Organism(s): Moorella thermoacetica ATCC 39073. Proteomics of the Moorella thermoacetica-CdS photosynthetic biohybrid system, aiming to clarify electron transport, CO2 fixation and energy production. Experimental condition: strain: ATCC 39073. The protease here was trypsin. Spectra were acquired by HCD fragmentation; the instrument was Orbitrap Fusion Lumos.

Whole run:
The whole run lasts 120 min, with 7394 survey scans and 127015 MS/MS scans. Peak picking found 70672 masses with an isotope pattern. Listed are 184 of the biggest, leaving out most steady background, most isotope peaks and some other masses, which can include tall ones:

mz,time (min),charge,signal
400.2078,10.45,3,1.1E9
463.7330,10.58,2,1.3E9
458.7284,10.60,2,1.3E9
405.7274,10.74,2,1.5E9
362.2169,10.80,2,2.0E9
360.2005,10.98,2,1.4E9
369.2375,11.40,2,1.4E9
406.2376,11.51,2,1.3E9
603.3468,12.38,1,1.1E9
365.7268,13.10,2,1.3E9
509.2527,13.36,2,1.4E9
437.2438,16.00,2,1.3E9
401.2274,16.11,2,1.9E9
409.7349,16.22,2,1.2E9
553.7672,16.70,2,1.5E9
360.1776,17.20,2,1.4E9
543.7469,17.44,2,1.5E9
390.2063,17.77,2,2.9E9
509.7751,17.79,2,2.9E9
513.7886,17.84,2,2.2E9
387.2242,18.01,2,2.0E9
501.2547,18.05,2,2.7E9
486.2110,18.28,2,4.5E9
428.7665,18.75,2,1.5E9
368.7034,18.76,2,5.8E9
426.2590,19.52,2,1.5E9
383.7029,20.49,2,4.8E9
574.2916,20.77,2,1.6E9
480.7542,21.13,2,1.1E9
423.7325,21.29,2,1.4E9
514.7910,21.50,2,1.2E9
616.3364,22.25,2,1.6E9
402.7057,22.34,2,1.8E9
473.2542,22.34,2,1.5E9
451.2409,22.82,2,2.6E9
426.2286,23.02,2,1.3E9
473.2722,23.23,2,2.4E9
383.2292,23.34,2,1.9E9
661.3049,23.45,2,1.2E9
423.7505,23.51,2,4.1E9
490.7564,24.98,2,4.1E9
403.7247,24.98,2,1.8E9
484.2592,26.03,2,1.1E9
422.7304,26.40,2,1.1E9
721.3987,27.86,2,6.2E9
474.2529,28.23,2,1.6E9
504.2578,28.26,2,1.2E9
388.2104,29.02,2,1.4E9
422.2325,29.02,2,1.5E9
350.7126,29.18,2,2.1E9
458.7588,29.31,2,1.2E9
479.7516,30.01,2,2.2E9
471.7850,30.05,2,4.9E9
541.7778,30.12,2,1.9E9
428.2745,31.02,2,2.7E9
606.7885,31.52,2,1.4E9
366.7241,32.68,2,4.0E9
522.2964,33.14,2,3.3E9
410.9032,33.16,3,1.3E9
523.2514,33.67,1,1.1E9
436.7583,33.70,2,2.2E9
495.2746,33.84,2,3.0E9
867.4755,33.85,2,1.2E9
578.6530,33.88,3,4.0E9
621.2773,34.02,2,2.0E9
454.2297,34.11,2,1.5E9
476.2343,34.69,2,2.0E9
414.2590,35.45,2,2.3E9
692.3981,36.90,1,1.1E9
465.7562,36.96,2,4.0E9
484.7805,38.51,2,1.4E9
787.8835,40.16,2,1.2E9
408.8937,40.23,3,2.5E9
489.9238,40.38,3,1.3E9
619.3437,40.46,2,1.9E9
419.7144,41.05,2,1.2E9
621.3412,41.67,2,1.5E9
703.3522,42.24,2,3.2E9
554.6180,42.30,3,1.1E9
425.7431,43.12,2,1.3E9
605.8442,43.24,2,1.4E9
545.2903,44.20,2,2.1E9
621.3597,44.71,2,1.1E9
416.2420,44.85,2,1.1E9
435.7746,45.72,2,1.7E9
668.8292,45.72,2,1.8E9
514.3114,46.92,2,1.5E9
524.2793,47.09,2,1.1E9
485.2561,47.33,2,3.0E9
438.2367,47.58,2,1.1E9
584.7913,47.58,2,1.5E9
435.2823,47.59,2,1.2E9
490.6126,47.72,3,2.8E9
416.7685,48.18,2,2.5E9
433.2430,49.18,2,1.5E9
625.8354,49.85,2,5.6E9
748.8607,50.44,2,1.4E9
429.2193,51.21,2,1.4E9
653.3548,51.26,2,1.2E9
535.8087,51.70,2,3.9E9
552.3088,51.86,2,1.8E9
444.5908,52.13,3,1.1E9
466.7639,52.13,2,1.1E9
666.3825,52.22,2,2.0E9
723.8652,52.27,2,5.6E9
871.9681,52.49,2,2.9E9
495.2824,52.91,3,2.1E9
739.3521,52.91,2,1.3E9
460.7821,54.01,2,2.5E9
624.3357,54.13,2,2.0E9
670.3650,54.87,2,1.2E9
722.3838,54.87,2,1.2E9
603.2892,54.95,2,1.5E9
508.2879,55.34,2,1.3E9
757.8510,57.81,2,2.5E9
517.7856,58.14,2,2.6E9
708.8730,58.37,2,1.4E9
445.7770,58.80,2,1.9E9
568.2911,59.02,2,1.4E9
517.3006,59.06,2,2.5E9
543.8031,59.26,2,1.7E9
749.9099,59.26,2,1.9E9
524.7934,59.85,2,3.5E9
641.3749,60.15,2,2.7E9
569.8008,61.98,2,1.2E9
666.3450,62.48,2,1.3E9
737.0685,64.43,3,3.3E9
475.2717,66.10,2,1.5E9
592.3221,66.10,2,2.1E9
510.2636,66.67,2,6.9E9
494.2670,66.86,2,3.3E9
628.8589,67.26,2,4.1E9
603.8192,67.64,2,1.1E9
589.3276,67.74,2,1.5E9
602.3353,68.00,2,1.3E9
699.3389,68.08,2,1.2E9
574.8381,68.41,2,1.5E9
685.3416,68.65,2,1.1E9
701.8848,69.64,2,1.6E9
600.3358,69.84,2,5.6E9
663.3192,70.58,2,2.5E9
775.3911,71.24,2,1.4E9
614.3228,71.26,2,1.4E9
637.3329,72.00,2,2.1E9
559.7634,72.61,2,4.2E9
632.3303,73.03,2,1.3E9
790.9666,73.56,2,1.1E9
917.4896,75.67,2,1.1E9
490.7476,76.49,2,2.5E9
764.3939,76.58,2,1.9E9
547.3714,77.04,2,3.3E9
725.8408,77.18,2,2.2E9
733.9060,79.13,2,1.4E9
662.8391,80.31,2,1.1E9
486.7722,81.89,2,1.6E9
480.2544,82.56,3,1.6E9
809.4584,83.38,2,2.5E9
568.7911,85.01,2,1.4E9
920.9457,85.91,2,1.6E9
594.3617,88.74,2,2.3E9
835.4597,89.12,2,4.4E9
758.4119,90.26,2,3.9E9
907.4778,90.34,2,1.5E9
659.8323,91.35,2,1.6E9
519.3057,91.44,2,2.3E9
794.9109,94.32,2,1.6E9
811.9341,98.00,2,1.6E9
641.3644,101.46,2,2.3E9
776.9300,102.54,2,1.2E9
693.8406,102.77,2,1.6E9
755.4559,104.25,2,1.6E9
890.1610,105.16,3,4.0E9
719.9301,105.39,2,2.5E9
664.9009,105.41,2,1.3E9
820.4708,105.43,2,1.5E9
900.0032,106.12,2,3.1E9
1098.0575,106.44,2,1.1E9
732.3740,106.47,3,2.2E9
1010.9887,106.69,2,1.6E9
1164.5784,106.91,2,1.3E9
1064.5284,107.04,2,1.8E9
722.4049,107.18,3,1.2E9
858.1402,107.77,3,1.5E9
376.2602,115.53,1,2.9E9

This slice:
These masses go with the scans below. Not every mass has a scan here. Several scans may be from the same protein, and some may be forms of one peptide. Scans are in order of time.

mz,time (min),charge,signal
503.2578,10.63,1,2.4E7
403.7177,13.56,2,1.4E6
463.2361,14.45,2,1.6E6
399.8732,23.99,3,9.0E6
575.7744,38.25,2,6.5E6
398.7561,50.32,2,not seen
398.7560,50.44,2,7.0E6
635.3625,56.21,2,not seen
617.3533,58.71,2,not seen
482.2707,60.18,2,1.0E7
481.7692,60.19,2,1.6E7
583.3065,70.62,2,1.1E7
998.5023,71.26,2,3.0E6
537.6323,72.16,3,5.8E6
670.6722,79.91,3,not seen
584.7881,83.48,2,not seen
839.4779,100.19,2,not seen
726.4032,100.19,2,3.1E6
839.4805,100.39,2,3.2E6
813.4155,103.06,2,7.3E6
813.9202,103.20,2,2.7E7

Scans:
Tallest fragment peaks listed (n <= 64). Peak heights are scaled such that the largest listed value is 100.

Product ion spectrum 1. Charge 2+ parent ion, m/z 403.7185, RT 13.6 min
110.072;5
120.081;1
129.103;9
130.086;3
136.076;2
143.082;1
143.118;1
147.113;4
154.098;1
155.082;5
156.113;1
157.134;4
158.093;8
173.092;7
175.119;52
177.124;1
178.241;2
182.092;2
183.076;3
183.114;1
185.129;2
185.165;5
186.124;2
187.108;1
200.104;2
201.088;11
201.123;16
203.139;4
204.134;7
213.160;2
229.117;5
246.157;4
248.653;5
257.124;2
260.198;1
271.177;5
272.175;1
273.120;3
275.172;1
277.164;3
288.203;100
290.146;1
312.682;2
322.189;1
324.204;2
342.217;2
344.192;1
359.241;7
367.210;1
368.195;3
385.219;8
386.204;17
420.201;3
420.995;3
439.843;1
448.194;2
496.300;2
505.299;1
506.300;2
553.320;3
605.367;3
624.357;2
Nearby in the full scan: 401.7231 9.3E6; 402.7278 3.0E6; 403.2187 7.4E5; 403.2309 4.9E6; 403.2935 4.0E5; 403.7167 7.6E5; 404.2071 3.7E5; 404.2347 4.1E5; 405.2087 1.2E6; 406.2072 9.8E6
Ion assignments: 175.119 (y1+); 246.157 (y2+); 359.241 (y3+); 496.300 (y4+); 248.653 (y4++); 553.320 (y5+); 277.164 (y5++); 624.357 (y6+); 312.682 (y6++); 183.076 (b2+); 448.194 (b5+); 158.093 (y1-NH3+); 342.217 (y3-NH3+); 155.082 (a2+); 420.201 (a5+); 200.104 (AAG internal); 322.189 (HLA internal); 110.072 (immonium H)
ID: [Gln->pyro-Glu]-QAAGHLAR (0.99)

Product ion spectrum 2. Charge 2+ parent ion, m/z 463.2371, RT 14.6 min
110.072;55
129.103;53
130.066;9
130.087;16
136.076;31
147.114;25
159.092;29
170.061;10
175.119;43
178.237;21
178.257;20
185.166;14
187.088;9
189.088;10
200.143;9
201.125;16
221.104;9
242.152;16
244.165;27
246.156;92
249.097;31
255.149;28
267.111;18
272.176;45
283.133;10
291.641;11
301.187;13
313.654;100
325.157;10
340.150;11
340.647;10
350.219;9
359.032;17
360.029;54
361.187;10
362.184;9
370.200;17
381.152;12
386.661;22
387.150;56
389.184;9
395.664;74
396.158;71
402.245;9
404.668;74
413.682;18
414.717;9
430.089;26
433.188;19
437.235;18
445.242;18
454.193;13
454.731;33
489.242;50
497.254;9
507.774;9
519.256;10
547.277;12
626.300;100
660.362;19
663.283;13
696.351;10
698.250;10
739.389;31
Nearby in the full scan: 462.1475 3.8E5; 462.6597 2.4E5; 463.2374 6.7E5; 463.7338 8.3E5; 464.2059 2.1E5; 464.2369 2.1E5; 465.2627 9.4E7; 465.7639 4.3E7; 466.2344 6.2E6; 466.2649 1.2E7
Ion assignments: 175.119 (y1+); 246.156 (y2+); 361.187 (y3+); 489.242 (y4+); 626.300 (y5+); 313.654 (y5++); 739.389 (y6+); 370.200 (y6++); 437.235 (b3+); 547.277 (b4-H2O+); 663.283 (b5-NH3+); 272.176 (a2+); 381.152 (HQD internal); 110.072 (immonium H); 159.092 (immonium W)
ID: WLHQDAR (0.99)

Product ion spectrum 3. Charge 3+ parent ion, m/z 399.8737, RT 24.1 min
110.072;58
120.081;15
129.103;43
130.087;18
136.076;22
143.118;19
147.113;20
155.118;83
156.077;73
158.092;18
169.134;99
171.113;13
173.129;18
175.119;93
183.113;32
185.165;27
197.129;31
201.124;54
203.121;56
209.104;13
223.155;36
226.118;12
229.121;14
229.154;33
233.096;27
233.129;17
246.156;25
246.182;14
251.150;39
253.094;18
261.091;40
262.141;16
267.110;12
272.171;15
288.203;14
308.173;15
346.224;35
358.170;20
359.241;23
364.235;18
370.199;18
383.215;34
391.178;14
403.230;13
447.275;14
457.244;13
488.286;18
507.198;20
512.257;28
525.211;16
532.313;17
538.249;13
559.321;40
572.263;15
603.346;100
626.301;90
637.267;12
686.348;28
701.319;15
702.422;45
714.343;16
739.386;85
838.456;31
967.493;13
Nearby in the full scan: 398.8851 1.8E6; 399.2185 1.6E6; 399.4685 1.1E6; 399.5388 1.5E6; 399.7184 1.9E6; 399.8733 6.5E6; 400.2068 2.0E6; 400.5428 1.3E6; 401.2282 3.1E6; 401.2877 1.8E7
Ion assignments: 175.119 (y1+); 246.156 (y2+); 383.215 (y3+); 512.257 (y4+); 626.301 (y5+); 739.386 (y6+); 370.199 (y6++); 838.456 (y7+); 967.493 (y8+); 686.348 (b6+); 158.092 (y1-NH3+); 203.121 (a2+); 110.072 (immonium H)
ID: VMEVLNEHAR (0.99)

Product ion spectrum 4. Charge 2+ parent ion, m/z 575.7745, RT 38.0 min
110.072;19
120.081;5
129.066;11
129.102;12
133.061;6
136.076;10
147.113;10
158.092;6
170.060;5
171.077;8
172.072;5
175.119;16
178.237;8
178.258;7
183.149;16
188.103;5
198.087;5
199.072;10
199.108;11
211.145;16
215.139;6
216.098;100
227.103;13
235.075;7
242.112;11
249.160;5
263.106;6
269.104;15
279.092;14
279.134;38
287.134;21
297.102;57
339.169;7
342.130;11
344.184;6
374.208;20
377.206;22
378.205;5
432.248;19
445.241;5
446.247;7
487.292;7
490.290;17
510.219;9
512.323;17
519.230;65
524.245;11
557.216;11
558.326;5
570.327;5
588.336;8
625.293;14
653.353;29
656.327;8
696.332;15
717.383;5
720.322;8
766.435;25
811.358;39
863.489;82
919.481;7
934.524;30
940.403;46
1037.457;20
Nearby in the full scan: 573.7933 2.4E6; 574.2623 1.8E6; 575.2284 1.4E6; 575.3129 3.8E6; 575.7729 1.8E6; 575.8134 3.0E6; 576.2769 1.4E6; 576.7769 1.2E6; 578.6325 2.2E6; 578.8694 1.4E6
Ion assignments: 175.119 (y1+); 524.245 (y4+); 625.293 (y5+); 696.332 (y6+); 811.358 (y7+); 940.403 (y8+); 1037.457 (y9+); 519.230 (y9++); 211.145 (b2+); 158.092 (y1-NH3+); 510.219 (y9-H2O++); 183.149 (a2+); 342.130 (PED internal); 120.081 (immonium F)
ID: LPEDATFSDR (0.99)
Probable second peptide in the scan: TNAPLYITEK/2 at m/z 575.31, with 147.113 (y1+); 216.098 (b2+); 287.134 (b3+); 377.206 (y3+); 490.290 (y4+); 653.353 (y5+); 766.435 (y6+); 863.489 (y7+); 934.524 (y8+)

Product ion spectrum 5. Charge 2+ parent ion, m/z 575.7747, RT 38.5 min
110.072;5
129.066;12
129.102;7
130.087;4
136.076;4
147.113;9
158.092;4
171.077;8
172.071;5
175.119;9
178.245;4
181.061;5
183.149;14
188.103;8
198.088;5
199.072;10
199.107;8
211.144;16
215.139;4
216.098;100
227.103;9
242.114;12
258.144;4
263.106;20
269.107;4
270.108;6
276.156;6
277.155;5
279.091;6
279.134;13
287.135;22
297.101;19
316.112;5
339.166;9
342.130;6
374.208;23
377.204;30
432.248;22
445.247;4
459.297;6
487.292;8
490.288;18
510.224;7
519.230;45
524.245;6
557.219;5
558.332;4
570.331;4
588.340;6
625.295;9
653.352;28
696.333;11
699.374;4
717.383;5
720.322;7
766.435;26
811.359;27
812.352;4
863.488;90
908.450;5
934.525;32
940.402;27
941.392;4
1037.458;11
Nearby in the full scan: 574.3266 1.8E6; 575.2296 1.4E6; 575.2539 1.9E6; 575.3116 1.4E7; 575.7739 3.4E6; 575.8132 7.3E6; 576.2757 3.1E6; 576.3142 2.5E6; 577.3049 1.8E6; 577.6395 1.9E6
Same precursor as scan 4 and at about the same time. Recurring here: that scan's y1+, y4+, y5+, y6+, y7+, y8+, y9+ and y9++.
Ion assignments: 175.119 (y1+); 524.245 (y4+); 625.295 (y5+); 696.333 (y6+); 811.359 (y7+); 940.402 (y8+); 1037.458 (y9+); 519.230 (y9++); 211.144 (b2+); 158.092 (y1-NH3+); 510.224 (y9-H2O++); 183.149 (a2+); 316.112 (EDA internal); 342.130 (PED internal)
ID: LPEDATFSDR (0.99)
Probable second peptide in the scan: TNAPLYITEK/2 at m/z 575.31, with 147.113 (y1+); 216.098 (b2+); 276.156 (y2+); 287.135 (b3+); 377.204 (y3+); 490.288 (y4+); 653.352 (y5+); 766.435 (y6+); 863.488 (y7+); 934.525 (y8+)

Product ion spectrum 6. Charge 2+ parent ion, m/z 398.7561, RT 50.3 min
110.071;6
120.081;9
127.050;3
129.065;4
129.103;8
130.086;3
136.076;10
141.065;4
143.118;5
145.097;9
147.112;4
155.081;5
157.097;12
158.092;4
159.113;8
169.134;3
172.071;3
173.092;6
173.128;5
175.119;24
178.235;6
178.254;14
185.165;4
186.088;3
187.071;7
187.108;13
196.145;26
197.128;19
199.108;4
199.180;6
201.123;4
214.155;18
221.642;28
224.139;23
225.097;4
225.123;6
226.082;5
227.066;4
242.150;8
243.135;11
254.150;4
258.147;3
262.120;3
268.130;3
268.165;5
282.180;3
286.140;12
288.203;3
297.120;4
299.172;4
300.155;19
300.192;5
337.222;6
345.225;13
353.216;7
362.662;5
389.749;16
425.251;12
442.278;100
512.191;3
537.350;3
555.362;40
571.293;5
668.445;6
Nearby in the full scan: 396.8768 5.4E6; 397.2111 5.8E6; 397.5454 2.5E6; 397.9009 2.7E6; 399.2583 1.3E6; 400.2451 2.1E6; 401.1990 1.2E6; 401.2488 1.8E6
Ion assignments: 175.119 (y1+); 288.203 (y2+); 345.225 (y3+); 442.278 (y4+); 221.642 (y4++); 555.362 (y5+); 668.445 (y6+); 242.150 (b2+); 158.092 (y1-NH3+); 425.251 (y4-NH3+); 224.139 (b2-H2O+); 225.123 (b2-NH3+); 337.222 (b3-H2O+); 214.155 (a2+); 389.749 (p-H2O++); 155.081 (PG internal); 268.165 (LPG internal)
ID: QLLPGLR (0.99)

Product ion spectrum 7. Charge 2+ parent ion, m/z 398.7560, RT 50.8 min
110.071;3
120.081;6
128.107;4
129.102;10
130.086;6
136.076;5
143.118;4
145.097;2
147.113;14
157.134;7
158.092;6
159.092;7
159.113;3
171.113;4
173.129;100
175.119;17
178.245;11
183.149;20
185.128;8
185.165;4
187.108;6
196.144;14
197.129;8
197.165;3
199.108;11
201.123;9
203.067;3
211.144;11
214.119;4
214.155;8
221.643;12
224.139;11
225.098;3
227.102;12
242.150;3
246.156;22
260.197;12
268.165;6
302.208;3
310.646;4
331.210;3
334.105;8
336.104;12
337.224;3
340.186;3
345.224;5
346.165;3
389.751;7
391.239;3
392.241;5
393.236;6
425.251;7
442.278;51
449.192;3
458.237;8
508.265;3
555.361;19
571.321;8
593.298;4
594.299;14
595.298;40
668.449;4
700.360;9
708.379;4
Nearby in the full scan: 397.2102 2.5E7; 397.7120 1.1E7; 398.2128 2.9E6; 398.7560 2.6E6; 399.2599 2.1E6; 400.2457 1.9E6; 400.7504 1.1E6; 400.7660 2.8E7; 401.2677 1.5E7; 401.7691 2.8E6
The same precursor as scan 6 and at about the same time. Recurring here: scan 6's b2+, y1+, y3+, y4+, y4++, y5+ and y6+.
Ion assignments: 175.119 (y1+); 345.224 (y3+); 442.278 (y4+); 221.643 (y4++); 555.361 (y5+); 668.449 (y6+); 242.150 (b2+); 158.092 (y1-NH3+); 425.251 (y4-NH3+); 224.139 (b2-H2O+); 337.224 (b3-H2O+); 214.155 (a2+); 389.751 (p-H2O++); 268.165 (LPG internal)
ID: QLLPGLR (0.99)

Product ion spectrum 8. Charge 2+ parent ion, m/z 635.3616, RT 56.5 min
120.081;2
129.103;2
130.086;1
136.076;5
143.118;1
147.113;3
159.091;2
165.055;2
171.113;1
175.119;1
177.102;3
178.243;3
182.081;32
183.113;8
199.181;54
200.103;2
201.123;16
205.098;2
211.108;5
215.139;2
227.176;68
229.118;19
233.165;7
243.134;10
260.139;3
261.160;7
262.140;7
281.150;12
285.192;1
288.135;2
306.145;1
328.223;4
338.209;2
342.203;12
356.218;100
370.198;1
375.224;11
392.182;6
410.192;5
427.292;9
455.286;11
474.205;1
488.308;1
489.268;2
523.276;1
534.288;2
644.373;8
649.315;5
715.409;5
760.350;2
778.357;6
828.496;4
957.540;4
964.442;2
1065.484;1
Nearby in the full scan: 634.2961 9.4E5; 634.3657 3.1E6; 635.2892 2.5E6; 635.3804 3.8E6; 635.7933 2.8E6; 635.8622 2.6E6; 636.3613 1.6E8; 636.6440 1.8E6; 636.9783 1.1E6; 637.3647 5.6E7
Ion assignments: 175.119 (y1+); 644.373 (y6+); 715.409 (y7+); 828.496 (y8+); 957.540 (y9+); 200.103 (b3+)
ID: AAGLELAPTGTLR (0.90)

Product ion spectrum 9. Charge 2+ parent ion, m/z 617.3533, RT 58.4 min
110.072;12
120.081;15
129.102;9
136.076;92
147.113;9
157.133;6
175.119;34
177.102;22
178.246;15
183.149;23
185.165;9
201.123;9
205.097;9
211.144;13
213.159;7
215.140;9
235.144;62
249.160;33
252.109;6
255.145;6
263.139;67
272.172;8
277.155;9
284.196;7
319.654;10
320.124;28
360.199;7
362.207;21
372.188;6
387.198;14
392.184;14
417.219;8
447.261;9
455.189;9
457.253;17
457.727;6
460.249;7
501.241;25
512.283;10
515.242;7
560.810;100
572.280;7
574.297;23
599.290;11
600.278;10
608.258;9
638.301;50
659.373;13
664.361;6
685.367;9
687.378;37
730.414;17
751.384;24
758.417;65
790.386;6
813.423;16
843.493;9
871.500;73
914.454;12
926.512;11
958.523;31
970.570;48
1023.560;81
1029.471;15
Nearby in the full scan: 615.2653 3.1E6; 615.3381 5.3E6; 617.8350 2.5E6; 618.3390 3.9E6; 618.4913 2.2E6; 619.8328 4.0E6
Ion assignments: 175.119 (y1+); 457.253 (y5+); 572.280 (y6+); 685.367 (y7+); 813.423 (y8+); 926.512 (y9+); 1023.560 (y10+); 512.283 (y10++); 560.810 (y11++); 211.144 (b2+); 183.149 (a2+)
ID: LPPLQLDAGPGR (0.98)
Probable second peptide in the scan: VYVLAINTSPR/2 at m/z 616.85, with 263.139 (b2+); 272.172 (y2+); 362.207 (b3+); 460.249 (y4+); 574.297 (y5+); 687.378 (y6+); 758.417 (y7+); 871.500 (y8+); 970.570 (y9+)

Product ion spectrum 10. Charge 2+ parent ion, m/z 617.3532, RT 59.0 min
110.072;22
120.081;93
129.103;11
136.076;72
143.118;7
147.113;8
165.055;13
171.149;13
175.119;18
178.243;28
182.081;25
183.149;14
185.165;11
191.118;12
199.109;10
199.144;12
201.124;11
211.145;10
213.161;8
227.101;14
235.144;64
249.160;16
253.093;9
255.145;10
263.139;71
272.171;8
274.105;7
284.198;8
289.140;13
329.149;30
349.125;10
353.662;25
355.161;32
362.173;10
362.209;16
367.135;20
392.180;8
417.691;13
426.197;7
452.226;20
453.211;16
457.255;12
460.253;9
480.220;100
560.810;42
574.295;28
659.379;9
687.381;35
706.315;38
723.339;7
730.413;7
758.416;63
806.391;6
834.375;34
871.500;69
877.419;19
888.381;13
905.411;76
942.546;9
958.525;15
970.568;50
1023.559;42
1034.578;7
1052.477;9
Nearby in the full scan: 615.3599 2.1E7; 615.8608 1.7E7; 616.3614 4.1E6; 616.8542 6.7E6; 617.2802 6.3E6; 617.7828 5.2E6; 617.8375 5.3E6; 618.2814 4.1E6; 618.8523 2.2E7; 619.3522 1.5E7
Ion assignments: 175.119 (y1+); 272.171 (y2+); 460.253 (y4+); 574.295 (y5+); 687.381 (y6+); 758.416 (y7+); 871.500 (y8+); 970.568 (y9+); 263.139 (b2+); 362.209 (b3+); 255.145 (y2-NH3+); 235.144 (a2+); 284.198 (VLA internal); 136.076 (immonium Y)
ID: VYVLAINTSPR at M+1 (0.90)

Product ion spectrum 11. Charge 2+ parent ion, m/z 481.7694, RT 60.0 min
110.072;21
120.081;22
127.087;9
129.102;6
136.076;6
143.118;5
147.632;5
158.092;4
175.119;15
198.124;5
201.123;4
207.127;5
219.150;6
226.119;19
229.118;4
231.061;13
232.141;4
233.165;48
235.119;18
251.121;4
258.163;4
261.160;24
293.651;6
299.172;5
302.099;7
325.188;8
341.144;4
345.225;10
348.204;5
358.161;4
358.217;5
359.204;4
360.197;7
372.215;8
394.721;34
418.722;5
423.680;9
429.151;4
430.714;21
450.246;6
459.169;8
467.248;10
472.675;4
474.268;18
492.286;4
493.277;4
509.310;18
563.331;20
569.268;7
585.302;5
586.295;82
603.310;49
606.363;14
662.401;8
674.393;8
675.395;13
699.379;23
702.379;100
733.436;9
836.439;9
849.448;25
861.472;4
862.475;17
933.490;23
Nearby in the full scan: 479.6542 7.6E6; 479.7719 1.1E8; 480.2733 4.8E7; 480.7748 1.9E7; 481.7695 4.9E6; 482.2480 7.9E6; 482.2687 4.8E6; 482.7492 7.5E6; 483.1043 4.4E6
Ion assignments: 175.119 (y1+); 232.141 (y2+); 345.225 (y3+); 474.268 (y4+); 603.310 (y5+); 702.379 (y6+); 849.448 (y7+); 261.160 (b2+); 158.092 (y1-NH3+); 585.302 (y5-H2O+); 233.165 (a2+); 358.161 (VEE internal); 120.081 (immonium F)
ID: LFVEELGR (0.99)
Probable second peptide in the scan: DDAVIQFR/2 at m/z 482.25, with 231.061 (b2+); 302.099 (b3+); 450.246 (y3+); 563.331 (y4+); 662.401 (y5+); 733.436 (y6+)

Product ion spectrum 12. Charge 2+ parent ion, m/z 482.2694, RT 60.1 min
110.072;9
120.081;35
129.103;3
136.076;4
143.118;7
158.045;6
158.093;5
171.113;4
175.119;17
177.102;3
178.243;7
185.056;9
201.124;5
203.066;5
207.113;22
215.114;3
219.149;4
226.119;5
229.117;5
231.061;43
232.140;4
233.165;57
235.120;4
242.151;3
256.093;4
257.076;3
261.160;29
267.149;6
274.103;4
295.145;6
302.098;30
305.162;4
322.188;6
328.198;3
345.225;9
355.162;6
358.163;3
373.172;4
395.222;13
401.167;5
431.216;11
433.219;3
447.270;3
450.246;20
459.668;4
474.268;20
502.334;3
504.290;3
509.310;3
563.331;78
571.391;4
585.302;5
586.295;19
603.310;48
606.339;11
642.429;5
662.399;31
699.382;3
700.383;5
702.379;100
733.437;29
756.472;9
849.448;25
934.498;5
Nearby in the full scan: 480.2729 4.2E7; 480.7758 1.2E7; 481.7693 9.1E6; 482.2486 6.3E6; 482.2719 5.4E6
Ion assignments: 175.119 (y1+); 232.140 (y2+); 345.225 (y3+); 474.268 (y4+); 603.310 (y5+); 702.379 (y6+); 849.448 (y7+); 261.160 (b2+); 158.093 (y1-NH3+); 215.114 (y2-NH3+); 328.198 (y3-NH3+); 585.302 (y5-H2O+); 233.165 (a2+); 143.118 (LG-CO internal); 171.113 (LG internal); 201.124 (VE-CO internal); 229.117 (VE internal); 358.163 (VEE internal); 120.081 (immonium F)
ID: LFVEELGR at M+1 (0.99)

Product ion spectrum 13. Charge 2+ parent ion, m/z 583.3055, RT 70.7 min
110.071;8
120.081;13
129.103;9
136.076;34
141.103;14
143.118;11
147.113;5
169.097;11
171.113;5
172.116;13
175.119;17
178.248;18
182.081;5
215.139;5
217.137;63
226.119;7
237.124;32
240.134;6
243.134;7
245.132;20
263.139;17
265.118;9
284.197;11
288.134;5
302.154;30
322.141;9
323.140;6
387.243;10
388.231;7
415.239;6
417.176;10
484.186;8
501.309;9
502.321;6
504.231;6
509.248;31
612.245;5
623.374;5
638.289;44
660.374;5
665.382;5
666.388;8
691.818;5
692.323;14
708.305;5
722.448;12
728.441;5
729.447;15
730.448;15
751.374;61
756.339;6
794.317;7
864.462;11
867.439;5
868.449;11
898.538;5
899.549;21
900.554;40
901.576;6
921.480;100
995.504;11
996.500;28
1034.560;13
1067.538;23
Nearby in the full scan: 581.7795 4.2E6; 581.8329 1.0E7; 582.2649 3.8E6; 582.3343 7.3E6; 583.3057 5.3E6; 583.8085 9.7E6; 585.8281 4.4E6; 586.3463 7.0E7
Ion assignments: 175.119 (y1+); 509.248 (y5+); 638.289 (y6+); 751.374 (y7+); 864.462 (y8+); 921.480 (y9+); 1034.560 (y10+); 245.132 (b2+); 302.154 (b3+); 415.239 (b4+); 217.137 (a2+); 387.243 (a4+); 143.118 (LG-CO internal); 171.113 (LG internal); 215.139 (LE-CO internal); 243.134 (LE internal); 284.197 (LGL internal); 136.076 (immonium Y)
ID: MLGLLEGGGYR (0.99)

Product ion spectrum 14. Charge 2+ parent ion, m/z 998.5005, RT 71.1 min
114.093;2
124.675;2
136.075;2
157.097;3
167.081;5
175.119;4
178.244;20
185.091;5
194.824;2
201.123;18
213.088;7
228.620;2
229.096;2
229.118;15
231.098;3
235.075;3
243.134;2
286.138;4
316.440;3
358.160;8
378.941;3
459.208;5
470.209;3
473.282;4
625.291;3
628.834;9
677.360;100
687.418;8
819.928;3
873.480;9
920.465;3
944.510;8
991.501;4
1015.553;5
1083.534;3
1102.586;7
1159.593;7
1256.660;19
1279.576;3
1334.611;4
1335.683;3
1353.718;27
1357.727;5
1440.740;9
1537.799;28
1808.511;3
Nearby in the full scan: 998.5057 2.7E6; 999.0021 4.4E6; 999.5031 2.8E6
Ion assignments: 175.119 (y1+); 473.282 (y4+); 687.418 (y6+); 873.480 (y8+); 944.510 (y9+); 1015.553 (y10+); 1102.586 (y11+); 1256.660 (y13+); 628.834 (y13++); 1353.718 (y14+); 677.360 (y14++); 1440.740 (y15+); 1537.799 (y16+); 819.928 (y17++); 229.118 (b2+); 358.160 (b3+); 459.208 (b4+); 201.123 (a2+); 157.097 (PS-CO internal); 167.081 (PS-H2O internal); 185.091 (PS internal); 213.088 (ET-H2O internal); 231.098 (ET internal); 243.134 (LE internal); 286.138 (TPS internal)
ID: DLETPSPPGSAAGETINAIR (0.99)

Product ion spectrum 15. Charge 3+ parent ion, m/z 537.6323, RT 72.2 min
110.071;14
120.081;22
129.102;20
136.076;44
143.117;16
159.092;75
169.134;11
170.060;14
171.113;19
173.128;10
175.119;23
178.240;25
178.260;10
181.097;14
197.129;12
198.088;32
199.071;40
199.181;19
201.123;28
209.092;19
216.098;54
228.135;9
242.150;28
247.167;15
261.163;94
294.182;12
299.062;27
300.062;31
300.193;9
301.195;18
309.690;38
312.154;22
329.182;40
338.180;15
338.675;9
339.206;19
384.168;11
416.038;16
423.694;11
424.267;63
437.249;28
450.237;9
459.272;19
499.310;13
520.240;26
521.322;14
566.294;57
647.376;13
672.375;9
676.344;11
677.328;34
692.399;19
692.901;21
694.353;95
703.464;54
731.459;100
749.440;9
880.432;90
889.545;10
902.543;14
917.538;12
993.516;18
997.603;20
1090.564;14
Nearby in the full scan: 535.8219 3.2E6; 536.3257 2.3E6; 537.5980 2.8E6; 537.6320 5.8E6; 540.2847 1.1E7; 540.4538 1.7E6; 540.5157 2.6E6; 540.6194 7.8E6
Ion assignments: 175.119 (y1+); 338.180 (y2+); 437.249 (y3+); 566.294 (y4+); 694.353 (y5+); 880.432 (y6+); 993.516 (y7+); 1090.564 (y8+); 424.267 (b4+); 521.322 (b5+); 261.163 (b5++); 309.690 (b6++); 731.459 (b7+); 917.538 (b8+); 459.272 (b8++); 676.344 (y5-H2O+); 677.328 (y5-NH3+); 338.675 (y5-H2O++); 703.464 (a7+); 889.545 (a8+); 520.240 (QEVY internal); 136.076 (immonium Y); 159.092 (immonium W)
ID: GRPLPPLWQEVYR (0.99)

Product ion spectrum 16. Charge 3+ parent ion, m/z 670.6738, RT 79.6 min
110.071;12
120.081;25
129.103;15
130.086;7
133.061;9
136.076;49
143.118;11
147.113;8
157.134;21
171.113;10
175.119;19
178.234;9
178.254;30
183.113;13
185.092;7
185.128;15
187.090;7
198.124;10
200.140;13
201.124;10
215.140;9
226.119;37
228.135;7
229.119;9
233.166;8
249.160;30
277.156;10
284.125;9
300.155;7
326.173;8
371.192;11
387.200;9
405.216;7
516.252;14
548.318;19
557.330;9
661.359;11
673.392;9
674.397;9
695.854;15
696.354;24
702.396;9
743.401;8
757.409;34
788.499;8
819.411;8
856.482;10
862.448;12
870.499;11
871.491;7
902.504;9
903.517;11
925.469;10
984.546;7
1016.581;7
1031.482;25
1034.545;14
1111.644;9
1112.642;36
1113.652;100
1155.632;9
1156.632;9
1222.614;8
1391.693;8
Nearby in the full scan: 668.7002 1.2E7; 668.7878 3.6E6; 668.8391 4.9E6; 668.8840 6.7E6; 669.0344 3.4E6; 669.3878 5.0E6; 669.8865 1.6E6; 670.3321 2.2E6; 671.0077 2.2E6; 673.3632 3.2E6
Ion assignments: 147.113 (y1+); 702.396 (y6+); 1034.545 (y9+); 1222.614 (y11+); 695.854 (y13++); 277.156 (b2+); 405.216 (b3+); 129.103 (y1-H2O+); 130.086 (y1-NH3+); 387.200 (b3-H2O+); 249.160 (a2+); 226.119 (PAG internal); 284.125 (DPA internal); 110.071 (immonium H); 120.081 (immonium F); 136.076 (immonium Y); 696.354 (y13++ M+1)
ID: LYQVDPAGMGQFYHAALK at M+1 (0.90)

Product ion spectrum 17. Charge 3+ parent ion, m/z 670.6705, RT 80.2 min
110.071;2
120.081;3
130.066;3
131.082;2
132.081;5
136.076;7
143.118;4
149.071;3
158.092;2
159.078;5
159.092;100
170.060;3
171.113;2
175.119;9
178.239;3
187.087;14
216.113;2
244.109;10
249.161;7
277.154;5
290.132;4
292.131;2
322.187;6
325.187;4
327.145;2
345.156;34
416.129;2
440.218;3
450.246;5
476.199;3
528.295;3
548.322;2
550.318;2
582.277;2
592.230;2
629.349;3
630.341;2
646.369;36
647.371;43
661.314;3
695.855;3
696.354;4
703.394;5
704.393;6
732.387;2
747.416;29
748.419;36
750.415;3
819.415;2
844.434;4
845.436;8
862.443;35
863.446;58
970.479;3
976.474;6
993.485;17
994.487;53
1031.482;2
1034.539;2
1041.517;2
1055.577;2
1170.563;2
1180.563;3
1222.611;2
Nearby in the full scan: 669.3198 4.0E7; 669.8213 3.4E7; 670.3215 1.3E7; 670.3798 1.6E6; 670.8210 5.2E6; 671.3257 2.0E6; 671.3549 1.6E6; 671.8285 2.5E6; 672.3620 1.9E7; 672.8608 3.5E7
Ion assignments: 1034.539 (y9+); 1222.611 (y11+); 695.855 (y13++); 277.154 (b2+); 844.434 (b8+); 249.161 (a2+); 110.071 (immonium H); 120.081 (immonium F); 136.076 (immonium Y); 696.354 (y13++ M+1); 845.436 (b8+ M+1)
ID: LYQVDPAGMGQFYHAALK at M+1 (0.35); or something unlisted (0.65)

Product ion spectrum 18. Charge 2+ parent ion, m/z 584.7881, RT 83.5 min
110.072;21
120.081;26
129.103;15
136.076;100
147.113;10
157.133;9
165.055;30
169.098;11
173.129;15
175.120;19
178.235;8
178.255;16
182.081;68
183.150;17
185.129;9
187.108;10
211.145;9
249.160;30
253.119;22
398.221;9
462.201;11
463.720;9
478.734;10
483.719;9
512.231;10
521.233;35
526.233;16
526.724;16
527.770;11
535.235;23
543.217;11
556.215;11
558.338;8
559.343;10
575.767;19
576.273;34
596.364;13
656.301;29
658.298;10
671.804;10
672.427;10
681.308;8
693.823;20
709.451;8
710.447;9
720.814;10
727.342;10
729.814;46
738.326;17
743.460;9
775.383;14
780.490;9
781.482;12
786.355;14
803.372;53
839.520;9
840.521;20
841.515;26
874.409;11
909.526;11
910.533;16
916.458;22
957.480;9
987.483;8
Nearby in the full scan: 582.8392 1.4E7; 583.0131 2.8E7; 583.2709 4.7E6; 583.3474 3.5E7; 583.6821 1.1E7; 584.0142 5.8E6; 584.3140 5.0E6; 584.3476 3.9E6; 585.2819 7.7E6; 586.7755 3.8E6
Ion assignments: 182.081 (y1+); 253.119 (y2+); 398.221 (b3+); 656.301 (b5+); 803.372 (b6+); 916.458 (b7+); 775.383 (a6+); 576.273 (p-NH3++); 543.217 (FHEE internal); 110.072 (immonium H); 120.081 (immonium F); 136.076 (immonium Y)
ID: LFHEEFLAY (0.98)

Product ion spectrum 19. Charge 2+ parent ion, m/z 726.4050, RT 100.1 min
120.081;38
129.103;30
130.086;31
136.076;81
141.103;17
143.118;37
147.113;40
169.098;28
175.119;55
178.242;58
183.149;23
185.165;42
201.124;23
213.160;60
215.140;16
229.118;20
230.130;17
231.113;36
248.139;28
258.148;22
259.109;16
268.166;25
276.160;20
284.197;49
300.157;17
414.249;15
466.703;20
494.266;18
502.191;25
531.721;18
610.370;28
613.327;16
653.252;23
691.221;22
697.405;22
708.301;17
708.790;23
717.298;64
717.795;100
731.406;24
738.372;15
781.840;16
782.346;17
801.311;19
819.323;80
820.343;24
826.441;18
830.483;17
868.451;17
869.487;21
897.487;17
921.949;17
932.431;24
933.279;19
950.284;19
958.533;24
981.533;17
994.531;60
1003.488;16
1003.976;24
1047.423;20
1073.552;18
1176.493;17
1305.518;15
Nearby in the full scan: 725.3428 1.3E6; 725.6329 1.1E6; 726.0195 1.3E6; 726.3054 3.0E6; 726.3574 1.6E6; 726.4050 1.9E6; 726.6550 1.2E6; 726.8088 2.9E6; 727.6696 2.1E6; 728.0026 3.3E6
Ion assignments: 175.119 (y1+); 731.406 (y7+); 830.483 (y8+); 958.533 (y9+); 1073.552 (y10+); 494.266 (b5+); 248.139 (b3-H2O+)
ID: PPALDQVVAGTLDR (0.45); or LVMTRLFTSEVR (0.05); or something unlisted (0.50)

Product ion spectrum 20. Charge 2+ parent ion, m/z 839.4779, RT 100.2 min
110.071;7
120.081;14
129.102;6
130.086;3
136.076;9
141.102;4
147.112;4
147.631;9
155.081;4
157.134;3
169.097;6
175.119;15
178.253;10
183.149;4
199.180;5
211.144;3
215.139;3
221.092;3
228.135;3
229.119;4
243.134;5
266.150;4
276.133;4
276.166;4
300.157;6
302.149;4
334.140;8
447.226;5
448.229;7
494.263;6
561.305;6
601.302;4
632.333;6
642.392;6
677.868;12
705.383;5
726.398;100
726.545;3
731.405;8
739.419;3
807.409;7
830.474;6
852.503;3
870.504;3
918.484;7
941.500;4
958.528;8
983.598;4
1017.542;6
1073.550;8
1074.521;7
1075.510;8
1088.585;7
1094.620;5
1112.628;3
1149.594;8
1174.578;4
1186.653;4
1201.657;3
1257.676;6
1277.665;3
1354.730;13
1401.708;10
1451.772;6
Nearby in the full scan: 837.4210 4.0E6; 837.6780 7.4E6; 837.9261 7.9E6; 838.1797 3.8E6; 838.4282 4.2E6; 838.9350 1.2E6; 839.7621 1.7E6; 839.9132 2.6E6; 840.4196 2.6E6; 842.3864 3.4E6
Ion assignments: 175.119 (y1+); 561.305 (y5+); 632.333 (y6+); 731.405 (y7+); 830.474 (y8+); 958.528 (y9+); 1073.550 (y10+); 1186.653 (y11+); 1257.676 (y12+); 1354.730 (y13+); 677.868 (y13++); 1451.772 (y14+); 726.398 (y14++); 941.500 (y9-NH3+); 199.180 (a2+); 141.102 (PA-CO internal); 169.097 (PA internal); 183.149 (IP-CO internal); 211.144 (IP internal); 215.139 (TL internal); 228.135 (QV internal); 229.119 (LD internal); 266.150 (PPA internal); 300.157 (ALD internal); 494.263 (PPALD internal)
ID: LIPPALDQVVAGTLDR (0.99)

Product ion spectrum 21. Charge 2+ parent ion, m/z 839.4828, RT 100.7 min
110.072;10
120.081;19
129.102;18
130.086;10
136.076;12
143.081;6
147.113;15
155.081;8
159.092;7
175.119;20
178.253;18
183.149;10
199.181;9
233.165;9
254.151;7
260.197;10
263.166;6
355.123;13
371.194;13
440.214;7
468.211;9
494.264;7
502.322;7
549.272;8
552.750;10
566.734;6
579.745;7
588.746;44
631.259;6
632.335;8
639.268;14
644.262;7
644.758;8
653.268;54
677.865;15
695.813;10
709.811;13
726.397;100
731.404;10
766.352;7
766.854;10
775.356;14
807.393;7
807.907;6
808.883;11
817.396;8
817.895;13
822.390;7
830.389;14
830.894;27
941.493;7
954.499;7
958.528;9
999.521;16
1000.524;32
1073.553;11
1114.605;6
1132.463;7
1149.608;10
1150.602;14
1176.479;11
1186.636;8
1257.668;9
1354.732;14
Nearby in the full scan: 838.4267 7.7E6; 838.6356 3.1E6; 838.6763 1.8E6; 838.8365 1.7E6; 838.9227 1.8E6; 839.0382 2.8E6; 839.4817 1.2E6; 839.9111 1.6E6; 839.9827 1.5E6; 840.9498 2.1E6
The same precursor as scan 20. Shared peaks include scan 20's y7+, y9+, y10+, y11+, y12+, y13+, y13++ and y14++.
Ion assignments: 175.119 (y1+); 632.335 (y6+); 731.404 (y7+); 958.528 (y9+); 1073.553 (y10+); 1186.636 (y11+); 1257.668 (y12+); 1354.732 (y13+); 677.865 (y13++); 726.397 (y14++); 941.493 (y9-NH3+); 199.181 (a2+)
ID: LIPPALDQVVAGTLDR (0.99)

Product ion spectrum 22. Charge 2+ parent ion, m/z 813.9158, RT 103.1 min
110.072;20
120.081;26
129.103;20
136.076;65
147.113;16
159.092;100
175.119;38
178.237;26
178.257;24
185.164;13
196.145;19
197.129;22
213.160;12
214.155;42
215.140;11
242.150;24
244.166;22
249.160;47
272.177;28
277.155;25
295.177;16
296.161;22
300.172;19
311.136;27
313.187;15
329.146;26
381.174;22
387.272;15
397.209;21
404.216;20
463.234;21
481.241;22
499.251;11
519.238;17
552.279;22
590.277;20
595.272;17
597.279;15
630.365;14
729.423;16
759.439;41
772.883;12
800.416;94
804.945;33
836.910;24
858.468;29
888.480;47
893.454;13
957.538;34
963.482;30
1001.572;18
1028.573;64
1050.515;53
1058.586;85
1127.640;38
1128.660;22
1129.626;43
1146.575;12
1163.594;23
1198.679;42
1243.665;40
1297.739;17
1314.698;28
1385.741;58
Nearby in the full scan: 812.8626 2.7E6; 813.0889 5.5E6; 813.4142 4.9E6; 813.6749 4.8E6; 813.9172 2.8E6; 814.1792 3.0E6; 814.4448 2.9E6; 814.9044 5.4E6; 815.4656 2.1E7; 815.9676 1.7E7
Ion assignments: 147.113 (y1+); 404.216 (y4+); 519.238 (y5+); 590.277 (y6+); 800.416 (y8+); 963.482 (y9+); 1050.515 (y10+); 1163.594 (y11+); 277.155 (b2+); 463.234 (b3+); 129.103 (y1-H2O+); 1146.575 (y11-NH3+); 249.160 (a2+); 397.209 (PLAD internal); 136.076 (immonium Y); 159.092 (immonium W)
ID: YLWLSYPLADAEGK at M+1 (0.99)

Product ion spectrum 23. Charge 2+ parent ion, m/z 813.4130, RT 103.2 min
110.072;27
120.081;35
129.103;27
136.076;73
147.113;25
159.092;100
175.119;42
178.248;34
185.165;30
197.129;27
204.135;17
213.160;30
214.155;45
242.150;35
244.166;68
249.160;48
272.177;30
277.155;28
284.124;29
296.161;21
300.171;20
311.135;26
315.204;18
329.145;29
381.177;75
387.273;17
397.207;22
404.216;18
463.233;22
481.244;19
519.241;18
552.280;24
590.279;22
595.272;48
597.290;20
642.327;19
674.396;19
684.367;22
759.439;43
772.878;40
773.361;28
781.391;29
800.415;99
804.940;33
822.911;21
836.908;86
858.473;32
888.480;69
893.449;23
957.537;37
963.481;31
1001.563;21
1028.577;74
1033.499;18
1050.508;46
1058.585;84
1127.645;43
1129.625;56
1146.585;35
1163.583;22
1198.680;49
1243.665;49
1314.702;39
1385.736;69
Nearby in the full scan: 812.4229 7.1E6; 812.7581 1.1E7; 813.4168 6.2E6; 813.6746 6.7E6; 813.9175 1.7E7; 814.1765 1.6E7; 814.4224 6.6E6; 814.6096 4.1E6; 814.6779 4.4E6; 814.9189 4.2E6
Ion assignments: 147.113 (y1+); 204.135 (y2+); 404.216 (y4+); 519.241 (y5+); 590.279 (y6+); 800.415 (y8+); 963.481 (y9+); 1050.508 (y10+); 1163.583 (y11+); 277.155 (b2+); 463.233 (b3+); 129.103 (y1-H2O+); 249.160 (a2+); 397.207 (PLAD internal); 597.290 (PLADAE internal); 136.076 (immonium Y); 159.092 (immonium W)
ID: YLWLSYPLADAEGK (0.99)
Probable second peptide in the scan: QIAANAGLEGSVIVER/2 at m/z 813.95, with 175.119 (y1+); 242.150 (b2+); 759.439 (y7+); 888.480 (y8+); 1001.563 (y9+); 1058.585 (y10+); 1129.625 (y11+); 1243.665 (y12+); 1314.702 (y13+); 1385.736 (y14+)

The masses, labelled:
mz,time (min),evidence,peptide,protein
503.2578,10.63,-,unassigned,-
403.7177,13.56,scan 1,[Gln->pyro-Glu]-QAAGHLAR,addB
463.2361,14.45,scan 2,WLHQDAR,addB
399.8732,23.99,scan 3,VMEVLNEHAR,addB
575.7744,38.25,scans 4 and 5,LPEDATFSDR,addB
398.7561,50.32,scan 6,QLLPGLR,addB
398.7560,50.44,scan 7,QLLPGLR,addB
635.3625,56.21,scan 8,AAGLELAPTGTLR,addB
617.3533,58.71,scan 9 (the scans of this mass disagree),LPPLQLDAGPGR,addB
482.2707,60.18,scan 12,LFVEELGR at M+1,addB
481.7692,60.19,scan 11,LFVEELGR,addB
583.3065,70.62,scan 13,MLGLLEGGGYR,addB
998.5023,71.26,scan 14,DLETPSPPGSAAGETINAIR,addB
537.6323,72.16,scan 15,GRPLPPLWQEVYR,addB
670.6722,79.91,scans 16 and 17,LYQVDPAGMGQFYHAALK at M+1,addB
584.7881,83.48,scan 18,LFHEEFLAY,addB
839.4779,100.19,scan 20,LIPPALDQVVAGTLDR,addB
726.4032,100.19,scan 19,PPALDQVVAGTLDR (only a guess),"addB, if the peptide is right"
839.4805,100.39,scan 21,LIPPALDQVVAGTLDR,addB
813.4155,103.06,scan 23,YLWLSYPLADAEGK,addB
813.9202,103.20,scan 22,YLWLSYPLADAEGK at M+1,addB

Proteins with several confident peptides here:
- Scans 1, 2, 3, 4, 5, 6, 7, 8, 9, 11, 12, 13, 14, 15, 16, 18, 20, 21, 22 and 23: 15 peptides of ATP-dependent helicase/deoxyribonuclease subunit B (addB, Q2RL78). These scans cover residues 450-469, 572-587, 610-619, 626-647, 656-669, 682-688, 711-718, 723-742, 746-756, 805-830, 883-892 and 911-922 of its 1151 residues. Scans 17 and 19 may belong here too.